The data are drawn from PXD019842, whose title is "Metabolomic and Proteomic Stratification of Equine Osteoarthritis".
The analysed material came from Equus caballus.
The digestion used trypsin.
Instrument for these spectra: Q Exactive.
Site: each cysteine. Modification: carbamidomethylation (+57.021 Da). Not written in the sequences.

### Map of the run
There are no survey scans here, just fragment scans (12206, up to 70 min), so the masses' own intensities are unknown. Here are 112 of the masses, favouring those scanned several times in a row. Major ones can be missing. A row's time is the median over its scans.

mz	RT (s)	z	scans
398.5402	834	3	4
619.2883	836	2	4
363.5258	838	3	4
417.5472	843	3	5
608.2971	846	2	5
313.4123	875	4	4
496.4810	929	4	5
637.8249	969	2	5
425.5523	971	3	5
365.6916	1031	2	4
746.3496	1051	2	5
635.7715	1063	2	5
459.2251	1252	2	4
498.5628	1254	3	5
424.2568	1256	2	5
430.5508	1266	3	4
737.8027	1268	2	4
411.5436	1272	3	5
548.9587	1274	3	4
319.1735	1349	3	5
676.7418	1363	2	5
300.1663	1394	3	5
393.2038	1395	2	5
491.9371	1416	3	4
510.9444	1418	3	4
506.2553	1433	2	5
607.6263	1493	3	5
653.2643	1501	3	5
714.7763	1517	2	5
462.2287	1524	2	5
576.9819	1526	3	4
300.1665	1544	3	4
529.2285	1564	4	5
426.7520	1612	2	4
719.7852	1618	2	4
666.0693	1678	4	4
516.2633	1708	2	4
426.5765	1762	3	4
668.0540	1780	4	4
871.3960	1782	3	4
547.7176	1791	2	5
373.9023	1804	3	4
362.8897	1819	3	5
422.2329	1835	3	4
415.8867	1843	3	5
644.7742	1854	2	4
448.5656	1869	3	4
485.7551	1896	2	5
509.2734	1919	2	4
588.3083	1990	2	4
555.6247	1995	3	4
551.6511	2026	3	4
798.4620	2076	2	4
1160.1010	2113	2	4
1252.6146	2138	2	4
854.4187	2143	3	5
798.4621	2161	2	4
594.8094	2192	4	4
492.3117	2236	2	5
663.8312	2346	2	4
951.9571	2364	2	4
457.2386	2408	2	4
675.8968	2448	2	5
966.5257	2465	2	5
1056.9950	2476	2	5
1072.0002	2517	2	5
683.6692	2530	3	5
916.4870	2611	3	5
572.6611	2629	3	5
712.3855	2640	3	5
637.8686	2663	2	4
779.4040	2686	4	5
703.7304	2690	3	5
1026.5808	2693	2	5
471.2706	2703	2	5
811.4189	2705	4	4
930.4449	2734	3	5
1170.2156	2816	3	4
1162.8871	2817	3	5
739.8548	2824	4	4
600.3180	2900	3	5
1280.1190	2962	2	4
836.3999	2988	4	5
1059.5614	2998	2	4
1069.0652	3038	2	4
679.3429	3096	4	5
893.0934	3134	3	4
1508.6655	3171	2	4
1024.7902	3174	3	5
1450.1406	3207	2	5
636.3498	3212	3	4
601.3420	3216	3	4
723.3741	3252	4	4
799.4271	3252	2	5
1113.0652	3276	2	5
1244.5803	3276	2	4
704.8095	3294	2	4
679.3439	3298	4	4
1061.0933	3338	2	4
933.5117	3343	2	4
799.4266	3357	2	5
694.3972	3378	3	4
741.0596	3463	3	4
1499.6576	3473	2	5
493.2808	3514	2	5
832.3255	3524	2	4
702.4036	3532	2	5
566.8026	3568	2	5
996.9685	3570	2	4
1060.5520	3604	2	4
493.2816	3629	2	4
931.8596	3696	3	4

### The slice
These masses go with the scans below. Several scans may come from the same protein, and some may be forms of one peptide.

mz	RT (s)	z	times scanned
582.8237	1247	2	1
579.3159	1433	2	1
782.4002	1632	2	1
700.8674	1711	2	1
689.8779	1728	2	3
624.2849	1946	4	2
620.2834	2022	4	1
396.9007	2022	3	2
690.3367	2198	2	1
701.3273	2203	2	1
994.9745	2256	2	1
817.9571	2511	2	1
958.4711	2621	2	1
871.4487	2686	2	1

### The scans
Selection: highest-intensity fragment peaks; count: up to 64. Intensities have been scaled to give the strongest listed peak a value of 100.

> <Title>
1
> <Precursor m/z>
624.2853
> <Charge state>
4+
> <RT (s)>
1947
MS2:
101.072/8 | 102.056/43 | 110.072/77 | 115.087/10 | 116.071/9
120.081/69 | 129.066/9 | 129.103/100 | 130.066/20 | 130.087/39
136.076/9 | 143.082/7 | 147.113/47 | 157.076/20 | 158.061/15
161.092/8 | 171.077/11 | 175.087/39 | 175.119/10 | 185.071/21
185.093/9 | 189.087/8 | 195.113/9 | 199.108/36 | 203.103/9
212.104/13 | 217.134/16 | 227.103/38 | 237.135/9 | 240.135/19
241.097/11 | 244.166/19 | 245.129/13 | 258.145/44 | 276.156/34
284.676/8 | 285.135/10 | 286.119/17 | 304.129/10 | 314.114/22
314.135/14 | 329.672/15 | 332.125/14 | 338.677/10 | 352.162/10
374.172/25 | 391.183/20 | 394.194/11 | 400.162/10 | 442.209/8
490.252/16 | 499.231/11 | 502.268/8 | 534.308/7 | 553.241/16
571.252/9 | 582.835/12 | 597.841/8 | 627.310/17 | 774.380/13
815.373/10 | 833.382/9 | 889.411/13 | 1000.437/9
Sequence: W[+15.9949]EKPFEPESTTEQDFHVDEK
Confidence in the match: very low
Matched peaks: y(1) (147.11), y(2) (276.16), y(3) (391.18), y(4) (490.25), y(5) (627.31), y(6) (774.38), y(7) (889.41), b(2) (332.13), b(6) (833.38), y(1)-H2O (129.10), y(1)-NH3 (130.09), y(2)-H2O (258.15), y(8)-NH3 (1000.44), b(2)-H2O (314.11), b(3)-H2O (442.21), b(6)-H2O (815.37), a(1) (175.09), a(2) (304.13), int ST-CO (161.09), int ST-H2O (171.08), int TT-H2O (185.09), int ST (189.09), int EP-CO (199.11), int TT (203.10), int PF-CO (217.13), int EP (227.10), int HV (237.14), int PF (245.13), int FH (285.14), int PES (314.14), int HVD (352.16), int PFE (374.17), int DFH (400.16), int DFHV (499.23), int EKPF (502.27), imm. Q (101.07), imm. E (102.06), imm. H (110.07), imm. F (120.08)

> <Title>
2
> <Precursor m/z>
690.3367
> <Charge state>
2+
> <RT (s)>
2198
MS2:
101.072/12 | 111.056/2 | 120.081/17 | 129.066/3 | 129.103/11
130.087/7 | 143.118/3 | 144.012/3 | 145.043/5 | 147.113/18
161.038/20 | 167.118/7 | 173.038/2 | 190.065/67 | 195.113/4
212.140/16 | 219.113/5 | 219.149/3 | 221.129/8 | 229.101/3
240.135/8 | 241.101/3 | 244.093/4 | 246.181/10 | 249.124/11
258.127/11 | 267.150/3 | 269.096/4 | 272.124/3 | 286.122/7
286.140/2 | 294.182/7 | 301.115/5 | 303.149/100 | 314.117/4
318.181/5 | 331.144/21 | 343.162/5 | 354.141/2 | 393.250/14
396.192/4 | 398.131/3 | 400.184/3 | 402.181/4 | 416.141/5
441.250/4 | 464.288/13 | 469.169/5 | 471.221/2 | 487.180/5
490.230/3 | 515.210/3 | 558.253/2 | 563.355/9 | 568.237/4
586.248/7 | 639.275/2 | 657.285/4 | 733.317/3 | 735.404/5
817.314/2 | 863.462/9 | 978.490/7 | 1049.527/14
Sequence: CLENGAGDVAFVK
Confidence in the match: very high
Matched peaks: y(1) (147.11), y(2) (246.18), y(3) (393.25), y(4) (464.29), y(5) (563.36), y(7) (735.40), y(9) (863.46), b(8) (817.31), y(1)-H2O (129.10), y(1)-NH3 (130.09), imm. F (120.08)

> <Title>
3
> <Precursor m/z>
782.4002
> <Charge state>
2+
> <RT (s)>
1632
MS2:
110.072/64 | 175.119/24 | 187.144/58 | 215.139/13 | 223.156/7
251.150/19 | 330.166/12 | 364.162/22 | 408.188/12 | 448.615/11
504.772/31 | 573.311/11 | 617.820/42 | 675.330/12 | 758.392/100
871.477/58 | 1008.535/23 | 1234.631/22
Sequence: TLDPEHLGQNGVQR
Confidence in the match: very high
Matched peaks: y(1) (175.12), y(5) (573.31), y(7) (758.39), y(8) (871.48), y(9) (1008.54), y(9) 2+ (504.77), y(11) (1234.63), y(11) 2+ (617.82), y(12) 2+ (675.33), b(2) (215.14), b(3) (330.17), a(2) (187.14), int HL-CO (223.16), int HL (251.15), int PEH (364.16), imm. H (110.07)

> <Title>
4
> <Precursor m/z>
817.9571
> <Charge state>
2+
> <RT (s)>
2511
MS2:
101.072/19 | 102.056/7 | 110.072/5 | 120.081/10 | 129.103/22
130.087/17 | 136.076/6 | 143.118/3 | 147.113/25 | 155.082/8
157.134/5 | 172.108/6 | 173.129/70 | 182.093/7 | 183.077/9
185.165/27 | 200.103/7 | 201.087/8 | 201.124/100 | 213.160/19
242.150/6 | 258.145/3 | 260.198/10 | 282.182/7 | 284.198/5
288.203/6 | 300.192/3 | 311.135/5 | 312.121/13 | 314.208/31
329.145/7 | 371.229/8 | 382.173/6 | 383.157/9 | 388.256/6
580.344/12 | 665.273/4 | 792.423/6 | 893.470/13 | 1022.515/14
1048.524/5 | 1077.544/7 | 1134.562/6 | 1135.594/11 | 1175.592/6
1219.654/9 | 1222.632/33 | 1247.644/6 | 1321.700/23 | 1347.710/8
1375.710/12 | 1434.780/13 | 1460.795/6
Sequence: TVIVSIETPDGIQIK with a sodium ion in place of a proton (+21.982 Da); the site is not settled
Confidence in the match: high
Matched peaks: y(1) (147.11), y(2) (260.20), y(3) (388.26), y(7) (792.42), y(8) (893.47), y(9) (1022.52), y(10) (1135.59), y(11) (1222.63), y(12) (1321.70), y(13) (1434.78), b(2) (201.12), b(3) (314.21), b(10) (1077.54), b(11) (1134.56), b(12) (1247.64), b(13) (1375.71), y(1)-H2O (129.10), y(1)-NH3 (130.09), y(3)-NH3 (371.23), a(2) (173.13), a(12) (1219.65), a(13) (1347.71), int VI-CO (185.17), int VI (213.16), int IQ (242.15), int IVS-H2O (282.18), int IVS (300.19), imm. Q (101.07), imm. E (102.06)

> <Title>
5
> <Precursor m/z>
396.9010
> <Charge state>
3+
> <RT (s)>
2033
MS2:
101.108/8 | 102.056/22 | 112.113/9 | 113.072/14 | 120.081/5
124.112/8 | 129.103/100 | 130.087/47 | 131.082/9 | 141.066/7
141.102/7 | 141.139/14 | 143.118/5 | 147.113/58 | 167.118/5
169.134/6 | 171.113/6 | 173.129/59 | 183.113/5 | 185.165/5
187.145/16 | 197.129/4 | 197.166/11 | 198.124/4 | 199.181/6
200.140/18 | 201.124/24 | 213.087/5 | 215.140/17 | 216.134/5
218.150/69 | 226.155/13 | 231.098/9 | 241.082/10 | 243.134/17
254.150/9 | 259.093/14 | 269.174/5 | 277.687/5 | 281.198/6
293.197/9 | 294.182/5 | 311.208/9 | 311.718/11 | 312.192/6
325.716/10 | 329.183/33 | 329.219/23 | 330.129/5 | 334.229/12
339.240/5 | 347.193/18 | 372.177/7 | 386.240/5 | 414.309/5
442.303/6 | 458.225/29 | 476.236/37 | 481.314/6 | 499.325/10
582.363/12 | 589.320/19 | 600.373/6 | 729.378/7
Sequence: KSLLGTLEEAK
Confidence in the match: very high
Matched peaks: y(1) (147.11), y(2) (218.15), y(3) (347.19), y(4) (476.24), y(5) (589.32), b(2) (216.13), b(3) (329.22), b(4) (442.30), b(5) (499.33), b(6) (600.37), y(1)-H2O (129.10), y(1)-NH3 (130.09), y(2)-H2O (200.14), y(2)-NH3 (201.12), y(3)-H2O (329.18), y(4)-H2O (458.23), y(7)-H2O (729.38), b(2)-H2O (198.12), b(3)-H2O (311.21), b(3)-NH3 (312.19), b(5)-H2O (481.31), b(6)-H2O (582.36), a(1) (101.11), a(4) (414.31), int LG-CO (143.12), int LG (171.11), int TL-CO (187.15), int TL-H2O (197.13), int TL (215.14), int EE-CO (231.10), int EE-H2O (241.08), int LE (243.13), int EE (259.09), int EEA (330.13), int LEE (372.18), imm. E (102.06)

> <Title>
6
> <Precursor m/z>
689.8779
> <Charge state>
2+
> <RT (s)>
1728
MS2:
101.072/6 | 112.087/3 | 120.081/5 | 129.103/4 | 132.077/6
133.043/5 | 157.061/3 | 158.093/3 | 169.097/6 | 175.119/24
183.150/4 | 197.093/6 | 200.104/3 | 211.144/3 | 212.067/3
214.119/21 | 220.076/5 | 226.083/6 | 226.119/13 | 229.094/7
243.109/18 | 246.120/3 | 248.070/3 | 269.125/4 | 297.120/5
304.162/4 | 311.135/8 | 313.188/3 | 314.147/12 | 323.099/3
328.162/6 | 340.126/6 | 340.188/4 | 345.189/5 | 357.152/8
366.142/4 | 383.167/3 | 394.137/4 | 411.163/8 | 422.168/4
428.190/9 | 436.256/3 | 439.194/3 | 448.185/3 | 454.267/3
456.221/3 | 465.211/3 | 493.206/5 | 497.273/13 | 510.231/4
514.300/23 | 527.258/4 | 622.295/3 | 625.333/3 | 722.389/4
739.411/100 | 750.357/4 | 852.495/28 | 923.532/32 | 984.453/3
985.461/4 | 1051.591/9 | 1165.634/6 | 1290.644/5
Sequence: VNNQALPQPIER
Confidence in the match: very high
Matched peaks: y(1) (175.12), y(2) (304.16), y(4) (514.30), y(6) (739.41), y(7) (852.50), y(8) (923.53), y(9) (1051.59), y(10) (1165.63), b(2) (214.12), b(3) (328.16), b(4) (456.22), b(5) (527.26), y(1)-NH3 (158.09), y(4)-NH3 (497.27), y(5)-NH3 (625.33), y(6)-NH3 (722.39), b(2)-NH3 (197.09), b(3)-NH3 (311.14), b(4)-NH3 (439.19), b(5)-NH3 (510.23), int LP-CO (183.15), int QA (200.10), int LP (211.14), int PQ (226.12), int NN (229.09), int NQ (243.11), int QAL (313.19), int NQA (314.15), int PIE (340.19), int NNQ (357.15), int NNQA (428.19), int LPQP (436.26), imm. Q (101.07), imm. R-NH3 (112.09)

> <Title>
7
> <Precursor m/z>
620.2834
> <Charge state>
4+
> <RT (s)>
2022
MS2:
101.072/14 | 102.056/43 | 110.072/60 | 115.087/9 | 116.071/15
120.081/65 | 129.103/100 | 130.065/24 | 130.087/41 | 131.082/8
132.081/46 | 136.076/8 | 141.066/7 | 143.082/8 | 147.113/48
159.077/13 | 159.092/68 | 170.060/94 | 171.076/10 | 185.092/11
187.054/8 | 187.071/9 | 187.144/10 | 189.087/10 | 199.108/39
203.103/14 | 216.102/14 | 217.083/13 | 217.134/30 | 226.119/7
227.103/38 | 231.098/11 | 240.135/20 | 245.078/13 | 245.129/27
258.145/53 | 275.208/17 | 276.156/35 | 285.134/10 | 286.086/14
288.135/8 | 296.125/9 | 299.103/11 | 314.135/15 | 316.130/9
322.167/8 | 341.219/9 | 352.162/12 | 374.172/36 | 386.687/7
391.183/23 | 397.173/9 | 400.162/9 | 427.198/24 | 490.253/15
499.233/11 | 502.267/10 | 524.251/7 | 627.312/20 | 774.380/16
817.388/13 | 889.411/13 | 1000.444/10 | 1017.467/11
Sequence: WEKPFEPESTTEQDFHVDEK
Confidence in the match: very high
Matched peaks: y(1) (147.11), y(2) (276.16), y(3) (391.18), y(4) (490.25), y(5) (627.31), y(6) (774.38), y(7) (889.41), y(8) (1017.47), b(2) (316.13), b(6) (817.39), y(1)-H2O (129.10), y(1)-NH3 (130.09), y(2)-H2O (258.15), y(8)-NH3 (1000.44), b(3)-NH3 (427.20), b(4)-NH3 (524.25), a(2) (288.14), int ST-H2O (171.08), int TT-H2O (185.09), int ST (189.09), int EP-CO (199.11), int TT (203.10), int ES (217.08), int PF-CO (217.13), int EP (227.10), int TE (231.10), int DE (245.08), int PF (245.13), int FH (285.13), int PES-H2O (296.13), int PES (314.14), int HVD (352.16), int PFE (374.17), int DFH (400.16), int DFHV (499.23), int EKPF (502.27), imm. Q (101.07), imm. E (102.06), imm. H (110.07), imm. F (120.08), imm. W (159.09)

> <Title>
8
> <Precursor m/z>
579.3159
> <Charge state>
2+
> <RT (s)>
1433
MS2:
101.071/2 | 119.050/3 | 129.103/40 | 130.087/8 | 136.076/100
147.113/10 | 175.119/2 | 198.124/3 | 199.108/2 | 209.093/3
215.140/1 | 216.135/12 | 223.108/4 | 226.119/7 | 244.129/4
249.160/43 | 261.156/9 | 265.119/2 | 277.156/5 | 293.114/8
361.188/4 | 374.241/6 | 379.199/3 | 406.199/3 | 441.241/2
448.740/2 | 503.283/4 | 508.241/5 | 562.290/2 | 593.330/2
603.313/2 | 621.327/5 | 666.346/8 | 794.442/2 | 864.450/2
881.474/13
Sequence: YISKYELNK
Confidence in the match: very high
Matched peaks: y(1) (147.11), y(2) (261.16), y(3) (374.24), y(4) (503.28), y(5) (666.35), y(6) (794.44), y(7) (881.47), y(7) 2+ (441.24), b(2) (277.16), y(1)-H2O (129.10), y(1)-NH3 (130.09), y(2)-NH3 (244.13), y(7)-NH3 (864.45), a(2) (249.16), int SK-H2O (198.12), int SK (216.14), int YE-CO (265.12), int YE (293.11), int SKY-H2O (361.19), int SKY (379.20), int YEL (406.20), int SKYE (508.24), imm. Y (136.08)

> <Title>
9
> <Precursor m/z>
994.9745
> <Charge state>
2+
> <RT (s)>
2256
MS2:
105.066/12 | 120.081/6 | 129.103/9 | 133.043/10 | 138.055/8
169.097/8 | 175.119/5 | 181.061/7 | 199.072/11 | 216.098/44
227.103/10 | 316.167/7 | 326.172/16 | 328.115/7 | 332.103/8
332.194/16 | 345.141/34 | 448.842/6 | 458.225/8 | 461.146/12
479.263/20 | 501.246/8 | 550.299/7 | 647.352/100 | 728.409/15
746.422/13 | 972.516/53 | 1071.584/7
Sequence: SQELCGNEVPEVPAFGQK
Confidence in the match: very high
Matched peaks: y(3) (332.19), y(4) (479.26), y(5) (550.30), y(6) (647.35), y(7) (746.42), y(9) (972.52), y(10) (1071.58), b(2) (216.10), b(3) (345.14), b(4) (458.23), y(1)-H2O (129.10), b(2)-NH3 (199.07), b(3)-NH3 (328.12), int PA (169.10), int PE (227.10), int PAF (316.17), int EVP (326.17), int CGN (332.10), int CGNE (461.15), int PAFGQ (501.25), imm. F (120.08), imm. C(cam) (133.04)

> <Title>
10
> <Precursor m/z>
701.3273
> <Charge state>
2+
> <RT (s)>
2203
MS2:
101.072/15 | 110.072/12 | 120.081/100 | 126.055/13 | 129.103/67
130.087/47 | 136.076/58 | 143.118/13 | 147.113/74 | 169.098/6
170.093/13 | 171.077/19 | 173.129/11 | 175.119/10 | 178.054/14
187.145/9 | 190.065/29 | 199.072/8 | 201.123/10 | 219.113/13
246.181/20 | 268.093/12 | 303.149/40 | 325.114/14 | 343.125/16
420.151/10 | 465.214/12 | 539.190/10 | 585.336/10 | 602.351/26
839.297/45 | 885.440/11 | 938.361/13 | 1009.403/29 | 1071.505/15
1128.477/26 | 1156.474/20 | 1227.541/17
Relative to scan 2, the neutral mass is about 21.98 Da heavier. Recurring here: that scan's y(1) and y(2). Moved by the same mass: that scan's b(8) to 839.30.
Sequence: CLENGAGDVAFVK and a sodium ion in place of a proton (+21.982 Da), position not fixed by the fragments
Confidence in the match: high
Matched peaks: y(1) (147.11), y(2) (246.18), b(4) (539.19), b(8) (839.30), b(9) (938.36), b(10) (1009.40), b(11) (1156.47), y(1)-H2O (129.10), y(1)-NH3 (130.09), a(11) (1128.48), int AF (219.11), imm. F (120.08)

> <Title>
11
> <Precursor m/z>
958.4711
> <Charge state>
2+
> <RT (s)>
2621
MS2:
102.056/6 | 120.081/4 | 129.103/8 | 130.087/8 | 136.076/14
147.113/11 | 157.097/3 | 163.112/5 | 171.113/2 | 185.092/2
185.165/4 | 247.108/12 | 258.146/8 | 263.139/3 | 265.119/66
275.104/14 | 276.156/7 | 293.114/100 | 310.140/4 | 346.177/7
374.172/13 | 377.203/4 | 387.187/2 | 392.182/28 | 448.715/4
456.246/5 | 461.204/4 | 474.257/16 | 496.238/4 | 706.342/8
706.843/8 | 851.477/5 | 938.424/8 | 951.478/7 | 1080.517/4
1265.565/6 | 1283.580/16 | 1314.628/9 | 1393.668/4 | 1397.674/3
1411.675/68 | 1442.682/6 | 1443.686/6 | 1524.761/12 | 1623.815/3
Sequence: EYVLPSFEVQVEPTEK and a sodium ion in place of a proton (+21.982 Da), position not fixed by the fragments
Confidence in the match: high
Matched peaks: y(1) (147.11), y(2) (276.16), y(3) (377.20), y(4) (474.26), y(8) (951.48), y(9) (1080.52), y(11) (1314.63), y(12) (1411.68), y(12) 2+ (706.34), y(13) (1524.76), y(14) (1623.82), b(2) (293.11), b(3) (392.18), b(12) (1442.68), y(1)-H2O (129.10), y(1)-NH3 (130.09), y(2)-H2O (258.15), y(4)-H2O (456.25), y(12)-H2O (1393.67), b(2)-H2O (275.10), b(3)-H2O (374.17), a(1) (102.06), a(2) (265.12), int PS-CO (157.10), int PS (185.09), int YV (263.14), int PSFE (461.20), imm. F (120.08), imm. Y (136.08), y(12) 2+ iso1 (706.84), b(12) iso1 (1443.69)

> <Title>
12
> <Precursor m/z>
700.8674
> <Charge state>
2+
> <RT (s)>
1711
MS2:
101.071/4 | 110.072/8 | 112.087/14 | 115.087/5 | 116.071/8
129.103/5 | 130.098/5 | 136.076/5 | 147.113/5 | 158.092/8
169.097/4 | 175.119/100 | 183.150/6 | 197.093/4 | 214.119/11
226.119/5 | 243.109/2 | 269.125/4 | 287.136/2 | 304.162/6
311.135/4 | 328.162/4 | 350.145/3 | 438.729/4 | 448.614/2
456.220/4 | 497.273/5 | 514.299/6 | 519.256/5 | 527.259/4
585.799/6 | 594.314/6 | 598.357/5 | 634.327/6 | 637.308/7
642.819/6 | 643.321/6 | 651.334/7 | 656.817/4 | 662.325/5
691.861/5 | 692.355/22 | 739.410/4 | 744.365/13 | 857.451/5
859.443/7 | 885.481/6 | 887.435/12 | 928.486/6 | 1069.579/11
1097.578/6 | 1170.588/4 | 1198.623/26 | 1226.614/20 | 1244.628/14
Sequence: no reliable match

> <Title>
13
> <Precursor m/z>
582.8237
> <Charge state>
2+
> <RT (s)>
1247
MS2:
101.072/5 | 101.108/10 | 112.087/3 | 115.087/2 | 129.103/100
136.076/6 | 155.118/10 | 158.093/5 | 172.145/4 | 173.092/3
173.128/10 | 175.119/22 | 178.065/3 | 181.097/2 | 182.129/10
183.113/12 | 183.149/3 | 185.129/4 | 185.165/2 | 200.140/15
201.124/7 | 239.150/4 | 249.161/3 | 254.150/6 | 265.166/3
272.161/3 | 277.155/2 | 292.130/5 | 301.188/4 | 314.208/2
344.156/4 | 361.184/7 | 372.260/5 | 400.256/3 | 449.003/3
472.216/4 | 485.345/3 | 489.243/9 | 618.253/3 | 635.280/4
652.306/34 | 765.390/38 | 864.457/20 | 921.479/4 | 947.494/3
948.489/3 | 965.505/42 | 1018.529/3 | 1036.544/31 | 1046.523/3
Sequence: KATVIYQGER
Confidence in the match: very high
Matched peaks: y(1) (175.12), y(3) (361.18), y(4) (489.24), y(5) (652.31), y(6) (765.39), y(7) (864.46), y(8) (965.51), y(9) (1036.54), b(2) (200.14), b(3) (301.19), b(4) (400.26), y(1)-NH3 (158.09), y(3)-NH3 (344.16), y(4)-NH3 (472.22), y(5)-NH3 (635.28), y(8)-H2O (947.49), y(9)-H2O (1018.53), b(2)-H2O (182.13), b(2)-NH3 (183.11), a(1) (101.11), a(2) (172.15), a(4) (372.26), int AT (173.09), int TV-CO (173.13), int TV (201.12), int IY-CO (249.16), int ATV-H2O (254.15), int ATV (272.16), int IY (277.16), int YQ (292.13), int TVI (314.21), imm. Q (101.07), imm. R-NH3 (112.09), imm. Y (136.08), y(8)-H2O iso1 (948.49)

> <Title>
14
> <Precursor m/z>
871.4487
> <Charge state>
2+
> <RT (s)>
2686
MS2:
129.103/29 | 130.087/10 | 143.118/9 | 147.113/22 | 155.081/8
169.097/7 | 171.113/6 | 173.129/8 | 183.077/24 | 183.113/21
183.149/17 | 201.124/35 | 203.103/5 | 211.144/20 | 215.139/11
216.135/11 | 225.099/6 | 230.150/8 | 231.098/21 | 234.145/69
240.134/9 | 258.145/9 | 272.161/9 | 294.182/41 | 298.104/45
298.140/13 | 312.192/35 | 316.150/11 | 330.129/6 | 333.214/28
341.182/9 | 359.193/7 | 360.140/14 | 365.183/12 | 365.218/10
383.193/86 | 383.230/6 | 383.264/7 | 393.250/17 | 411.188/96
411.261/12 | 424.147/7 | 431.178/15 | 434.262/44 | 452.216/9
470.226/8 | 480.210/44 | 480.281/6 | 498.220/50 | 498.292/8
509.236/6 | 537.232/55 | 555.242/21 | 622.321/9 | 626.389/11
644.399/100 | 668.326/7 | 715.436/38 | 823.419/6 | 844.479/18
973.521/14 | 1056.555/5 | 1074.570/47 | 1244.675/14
Sequence: [-17.0265]-QADLSGITEEAPLTVSK
Confidence in the match: very high
Matched peaks: y(1) (147.11), y(2) (234.15), y(3) (333.21), y(4) (434.26), y(6) (644.40), y(7) (715.44), y(8) (844.48), y(9) (973.52), y(10) (1074.57), y(12) (1244.68), b(2) (183.08), b(3) (298.10), b(4) (411.19), b(5) (498.22), b(6) (555.24), b(7) (668.33), y(1)-H2O (129.10), y(1)-NH3 (130.09), y(2)-H2O (216.14), y(6)-H2O (626.39), y(10)-H2O (1056.56), b(5)-H2O (480.21), b(6)-H2O (537.23), a(2) (155.08), a(4) (383.19), a(5) (470.23), int GI-CO (143.12), int AP (169.10), int GI (171.11), int LS-CO (173.13), int LS-H2O (183.11), int PL-CO (183.15), int LS (201.12), int TE-CO (203.10), int PL (211.14), int IT (215.14), int TE (231.10), int LSG-H2O (240.13), int LSG (258.15), int GIT (272.16), int PLT-H2O (294.18), int EAP (298.14), int PLT (312.19), int DLS (316.15), int EEA (330.13), int SGIT (359.19), int TEE (360.14), int APLT (383.23), int PLTV (411.26), int TEEA (431.18), int PLTVS (498.29)

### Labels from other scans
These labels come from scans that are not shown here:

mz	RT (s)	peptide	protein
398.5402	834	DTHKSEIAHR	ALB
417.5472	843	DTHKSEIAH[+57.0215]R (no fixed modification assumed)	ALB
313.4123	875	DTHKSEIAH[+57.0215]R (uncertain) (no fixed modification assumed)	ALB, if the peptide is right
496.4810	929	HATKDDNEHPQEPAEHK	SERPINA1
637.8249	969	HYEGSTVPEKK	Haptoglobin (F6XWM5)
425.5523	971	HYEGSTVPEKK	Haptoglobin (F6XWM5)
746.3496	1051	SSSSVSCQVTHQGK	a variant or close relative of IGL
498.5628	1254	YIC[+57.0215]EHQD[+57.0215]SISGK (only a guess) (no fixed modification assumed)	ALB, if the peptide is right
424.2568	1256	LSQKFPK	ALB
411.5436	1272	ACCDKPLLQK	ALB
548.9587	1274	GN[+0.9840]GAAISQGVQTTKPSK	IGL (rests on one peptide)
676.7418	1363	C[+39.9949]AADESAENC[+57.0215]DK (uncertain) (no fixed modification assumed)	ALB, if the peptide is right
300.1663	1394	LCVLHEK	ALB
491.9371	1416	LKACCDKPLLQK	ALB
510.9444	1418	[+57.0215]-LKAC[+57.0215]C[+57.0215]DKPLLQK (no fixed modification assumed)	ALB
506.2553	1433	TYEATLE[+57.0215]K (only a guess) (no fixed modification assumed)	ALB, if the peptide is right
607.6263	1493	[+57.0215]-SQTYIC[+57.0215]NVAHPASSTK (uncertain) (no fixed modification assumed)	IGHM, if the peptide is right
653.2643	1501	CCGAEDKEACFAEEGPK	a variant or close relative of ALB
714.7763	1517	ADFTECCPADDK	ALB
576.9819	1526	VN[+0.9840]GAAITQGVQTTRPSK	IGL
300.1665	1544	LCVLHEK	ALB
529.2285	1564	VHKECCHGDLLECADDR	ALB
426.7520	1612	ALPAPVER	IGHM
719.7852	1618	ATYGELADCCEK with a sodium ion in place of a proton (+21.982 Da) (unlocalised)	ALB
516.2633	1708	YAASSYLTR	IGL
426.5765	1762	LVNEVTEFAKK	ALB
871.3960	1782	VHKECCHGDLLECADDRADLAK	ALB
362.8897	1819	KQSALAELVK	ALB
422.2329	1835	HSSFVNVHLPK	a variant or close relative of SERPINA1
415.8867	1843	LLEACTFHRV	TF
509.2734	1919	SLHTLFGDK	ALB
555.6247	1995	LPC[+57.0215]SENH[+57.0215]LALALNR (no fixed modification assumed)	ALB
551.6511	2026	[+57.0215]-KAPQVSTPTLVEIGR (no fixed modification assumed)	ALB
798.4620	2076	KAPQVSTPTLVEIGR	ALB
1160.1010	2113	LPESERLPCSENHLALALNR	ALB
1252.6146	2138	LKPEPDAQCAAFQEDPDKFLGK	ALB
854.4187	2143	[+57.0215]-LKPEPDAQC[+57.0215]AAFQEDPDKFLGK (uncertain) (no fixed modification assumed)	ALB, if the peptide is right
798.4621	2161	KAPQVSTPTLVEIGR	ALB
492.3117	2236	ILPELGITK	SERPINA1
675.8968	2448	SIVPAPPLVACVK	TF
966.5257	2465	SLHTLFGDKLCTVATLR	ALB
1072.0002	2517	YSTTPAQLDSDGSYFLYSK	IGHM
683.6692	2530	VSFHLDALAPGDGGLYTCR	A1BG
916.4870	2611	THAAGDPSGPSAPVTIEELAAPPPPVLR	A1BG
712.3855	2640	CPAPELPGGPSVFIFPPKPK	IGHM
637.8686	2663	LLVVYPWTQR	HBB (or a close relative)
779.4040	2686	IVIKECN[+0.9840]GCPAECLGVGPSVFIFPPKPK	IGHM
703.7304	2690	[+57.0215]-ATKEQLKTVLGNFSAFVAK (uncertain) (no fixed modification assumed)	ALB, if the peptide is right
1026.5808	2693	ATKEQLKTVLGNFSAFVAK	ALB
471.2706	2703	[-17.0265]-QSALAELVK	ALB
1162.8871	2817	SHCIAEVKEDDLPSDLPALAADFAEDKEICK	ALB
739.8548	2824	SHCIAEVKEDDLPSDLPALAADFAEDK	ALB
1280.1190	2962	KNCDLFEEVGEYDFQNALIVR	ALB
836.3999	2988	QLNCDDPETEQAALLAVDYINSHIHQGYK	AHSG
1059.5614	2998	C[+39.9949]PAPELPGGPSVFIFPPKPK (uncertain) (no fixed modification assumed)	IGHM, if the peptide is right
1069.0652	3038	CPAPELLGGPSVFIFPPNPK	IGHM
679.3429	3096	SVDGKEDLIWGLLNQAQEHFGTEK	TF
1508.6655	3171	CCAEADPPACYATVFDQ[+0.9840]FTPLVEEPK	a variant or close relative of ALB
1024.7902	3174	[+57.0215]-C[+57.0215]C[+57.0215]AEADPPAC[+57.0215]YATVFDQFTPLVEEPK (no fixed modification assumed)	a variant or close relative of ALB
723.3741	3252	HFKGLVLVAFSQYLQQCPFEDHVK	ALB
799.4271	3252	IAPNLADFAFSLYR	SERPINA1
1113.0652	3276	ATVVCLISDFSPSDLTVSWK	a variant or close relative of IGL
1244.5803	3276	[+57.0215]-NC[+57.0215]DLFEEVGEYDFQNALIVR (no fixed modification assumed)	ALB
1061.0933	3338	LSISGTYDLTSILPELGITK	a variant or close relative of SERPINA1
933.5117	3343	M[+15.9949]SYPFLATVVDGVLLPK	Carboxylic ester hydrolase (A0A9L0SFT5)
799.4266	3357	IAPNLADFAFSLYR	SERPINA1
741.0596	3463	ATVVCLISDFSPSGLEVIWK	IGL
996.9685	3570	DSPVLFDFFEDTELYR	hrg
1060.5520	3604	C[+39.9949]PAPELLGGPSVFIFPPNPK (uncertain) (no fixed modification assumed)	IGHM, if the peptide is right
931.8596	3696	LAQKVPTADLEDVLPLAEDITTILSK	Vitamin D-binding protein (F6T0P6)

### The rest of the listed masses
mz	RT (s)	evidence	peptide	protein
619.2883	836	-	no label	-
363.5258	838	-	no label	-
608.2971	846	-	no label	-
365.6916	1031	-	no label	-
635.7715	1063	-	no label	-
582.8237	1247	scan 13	KATVIYQGER	APOH
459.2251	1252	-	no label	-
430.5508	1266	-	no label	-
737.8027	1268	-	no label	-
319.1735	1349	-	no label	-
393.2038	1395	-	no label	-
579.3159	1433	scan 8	YISKYELNK	Complement C3 (A0A9L0RG95)
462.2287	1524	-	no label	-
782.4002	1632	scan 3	TLDPEHLGQNGVQR	Complement C3 (A0A9L0RG95)
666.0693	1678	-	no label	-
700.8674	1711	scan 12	no label	-
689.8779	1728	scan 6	VNNQALPQPIER	IGHM
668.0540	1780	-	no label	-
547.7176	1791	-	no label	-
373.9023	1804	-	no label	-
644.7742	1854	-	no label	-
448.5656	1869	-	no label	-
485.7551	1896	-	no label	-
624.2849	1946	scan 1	W[+15.9949]EKPFEPESTTEQDFHVDEK (only a guess)	SERPINA1, if the peptide is right
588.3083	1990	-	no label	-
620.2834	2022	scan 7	WEKPFEPESTTEQDFHVDEK	SERPINA1
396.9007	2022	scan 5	KSLLGTLEEAK	CLU
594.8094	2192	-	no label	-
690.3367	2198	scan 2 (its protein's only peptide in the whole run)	CLENGAGDVAFVK	LTF (rests on one peptide)
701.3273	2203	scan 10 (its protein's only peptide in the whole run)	CLENGAGDVAFVK plus a sodium ion in place of a proton (+21.982 Da), site not determined	LTF (rests on one peptide)
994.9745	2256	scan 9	SQELCGNEVPEVPAFGQK	Pregnancy zone protein (F6REX3)
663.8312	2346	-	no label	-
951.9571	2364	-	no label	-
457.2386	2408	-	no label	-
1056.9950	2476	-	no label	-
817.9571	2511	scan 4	TVIVSIETPDGIQIK with a sodium ion in place of a proton (+21.982 Da) (unlocalised)	Complement C3 (A0A9L0RG95)
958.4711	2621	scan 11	EYVLPSFEVQVEPTEK with a sodium ion in place of a proton (+21.982 Da); the site is not settled	Complement C3 (A0A9L0RG95)
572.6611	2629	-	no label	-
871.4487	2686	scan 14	[-17.0265]-QADLSGITEEAPLTVSK	a variant or close relative of SERPINA1
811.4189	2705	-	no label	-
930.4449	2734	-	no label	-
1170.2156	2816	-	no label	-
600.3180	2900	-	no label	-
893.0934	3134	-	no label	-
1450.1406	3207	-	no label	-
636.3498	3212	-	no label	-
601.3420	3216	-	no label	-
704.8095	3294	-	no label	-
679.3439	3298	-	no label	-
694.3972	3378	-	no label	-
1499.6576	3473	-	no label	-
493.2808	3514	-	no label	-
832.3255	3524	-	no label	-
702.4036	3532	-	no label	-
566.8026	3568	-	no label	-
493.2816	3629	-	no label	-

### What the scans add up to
- Scans 3, 4, 8 and 11: 4 peptides of Complement C3 (C3, A0A9L0RG95). These scans cover residues 235-249, 299-314, 1019-1032 and 1501-1509 of its 1736 residues.
- Scans 7 and 14: 2 peptides of Serpin family A member 1 (SERPINA1, F7CYP1) or of its close relatives. Scan 1 may belong here too.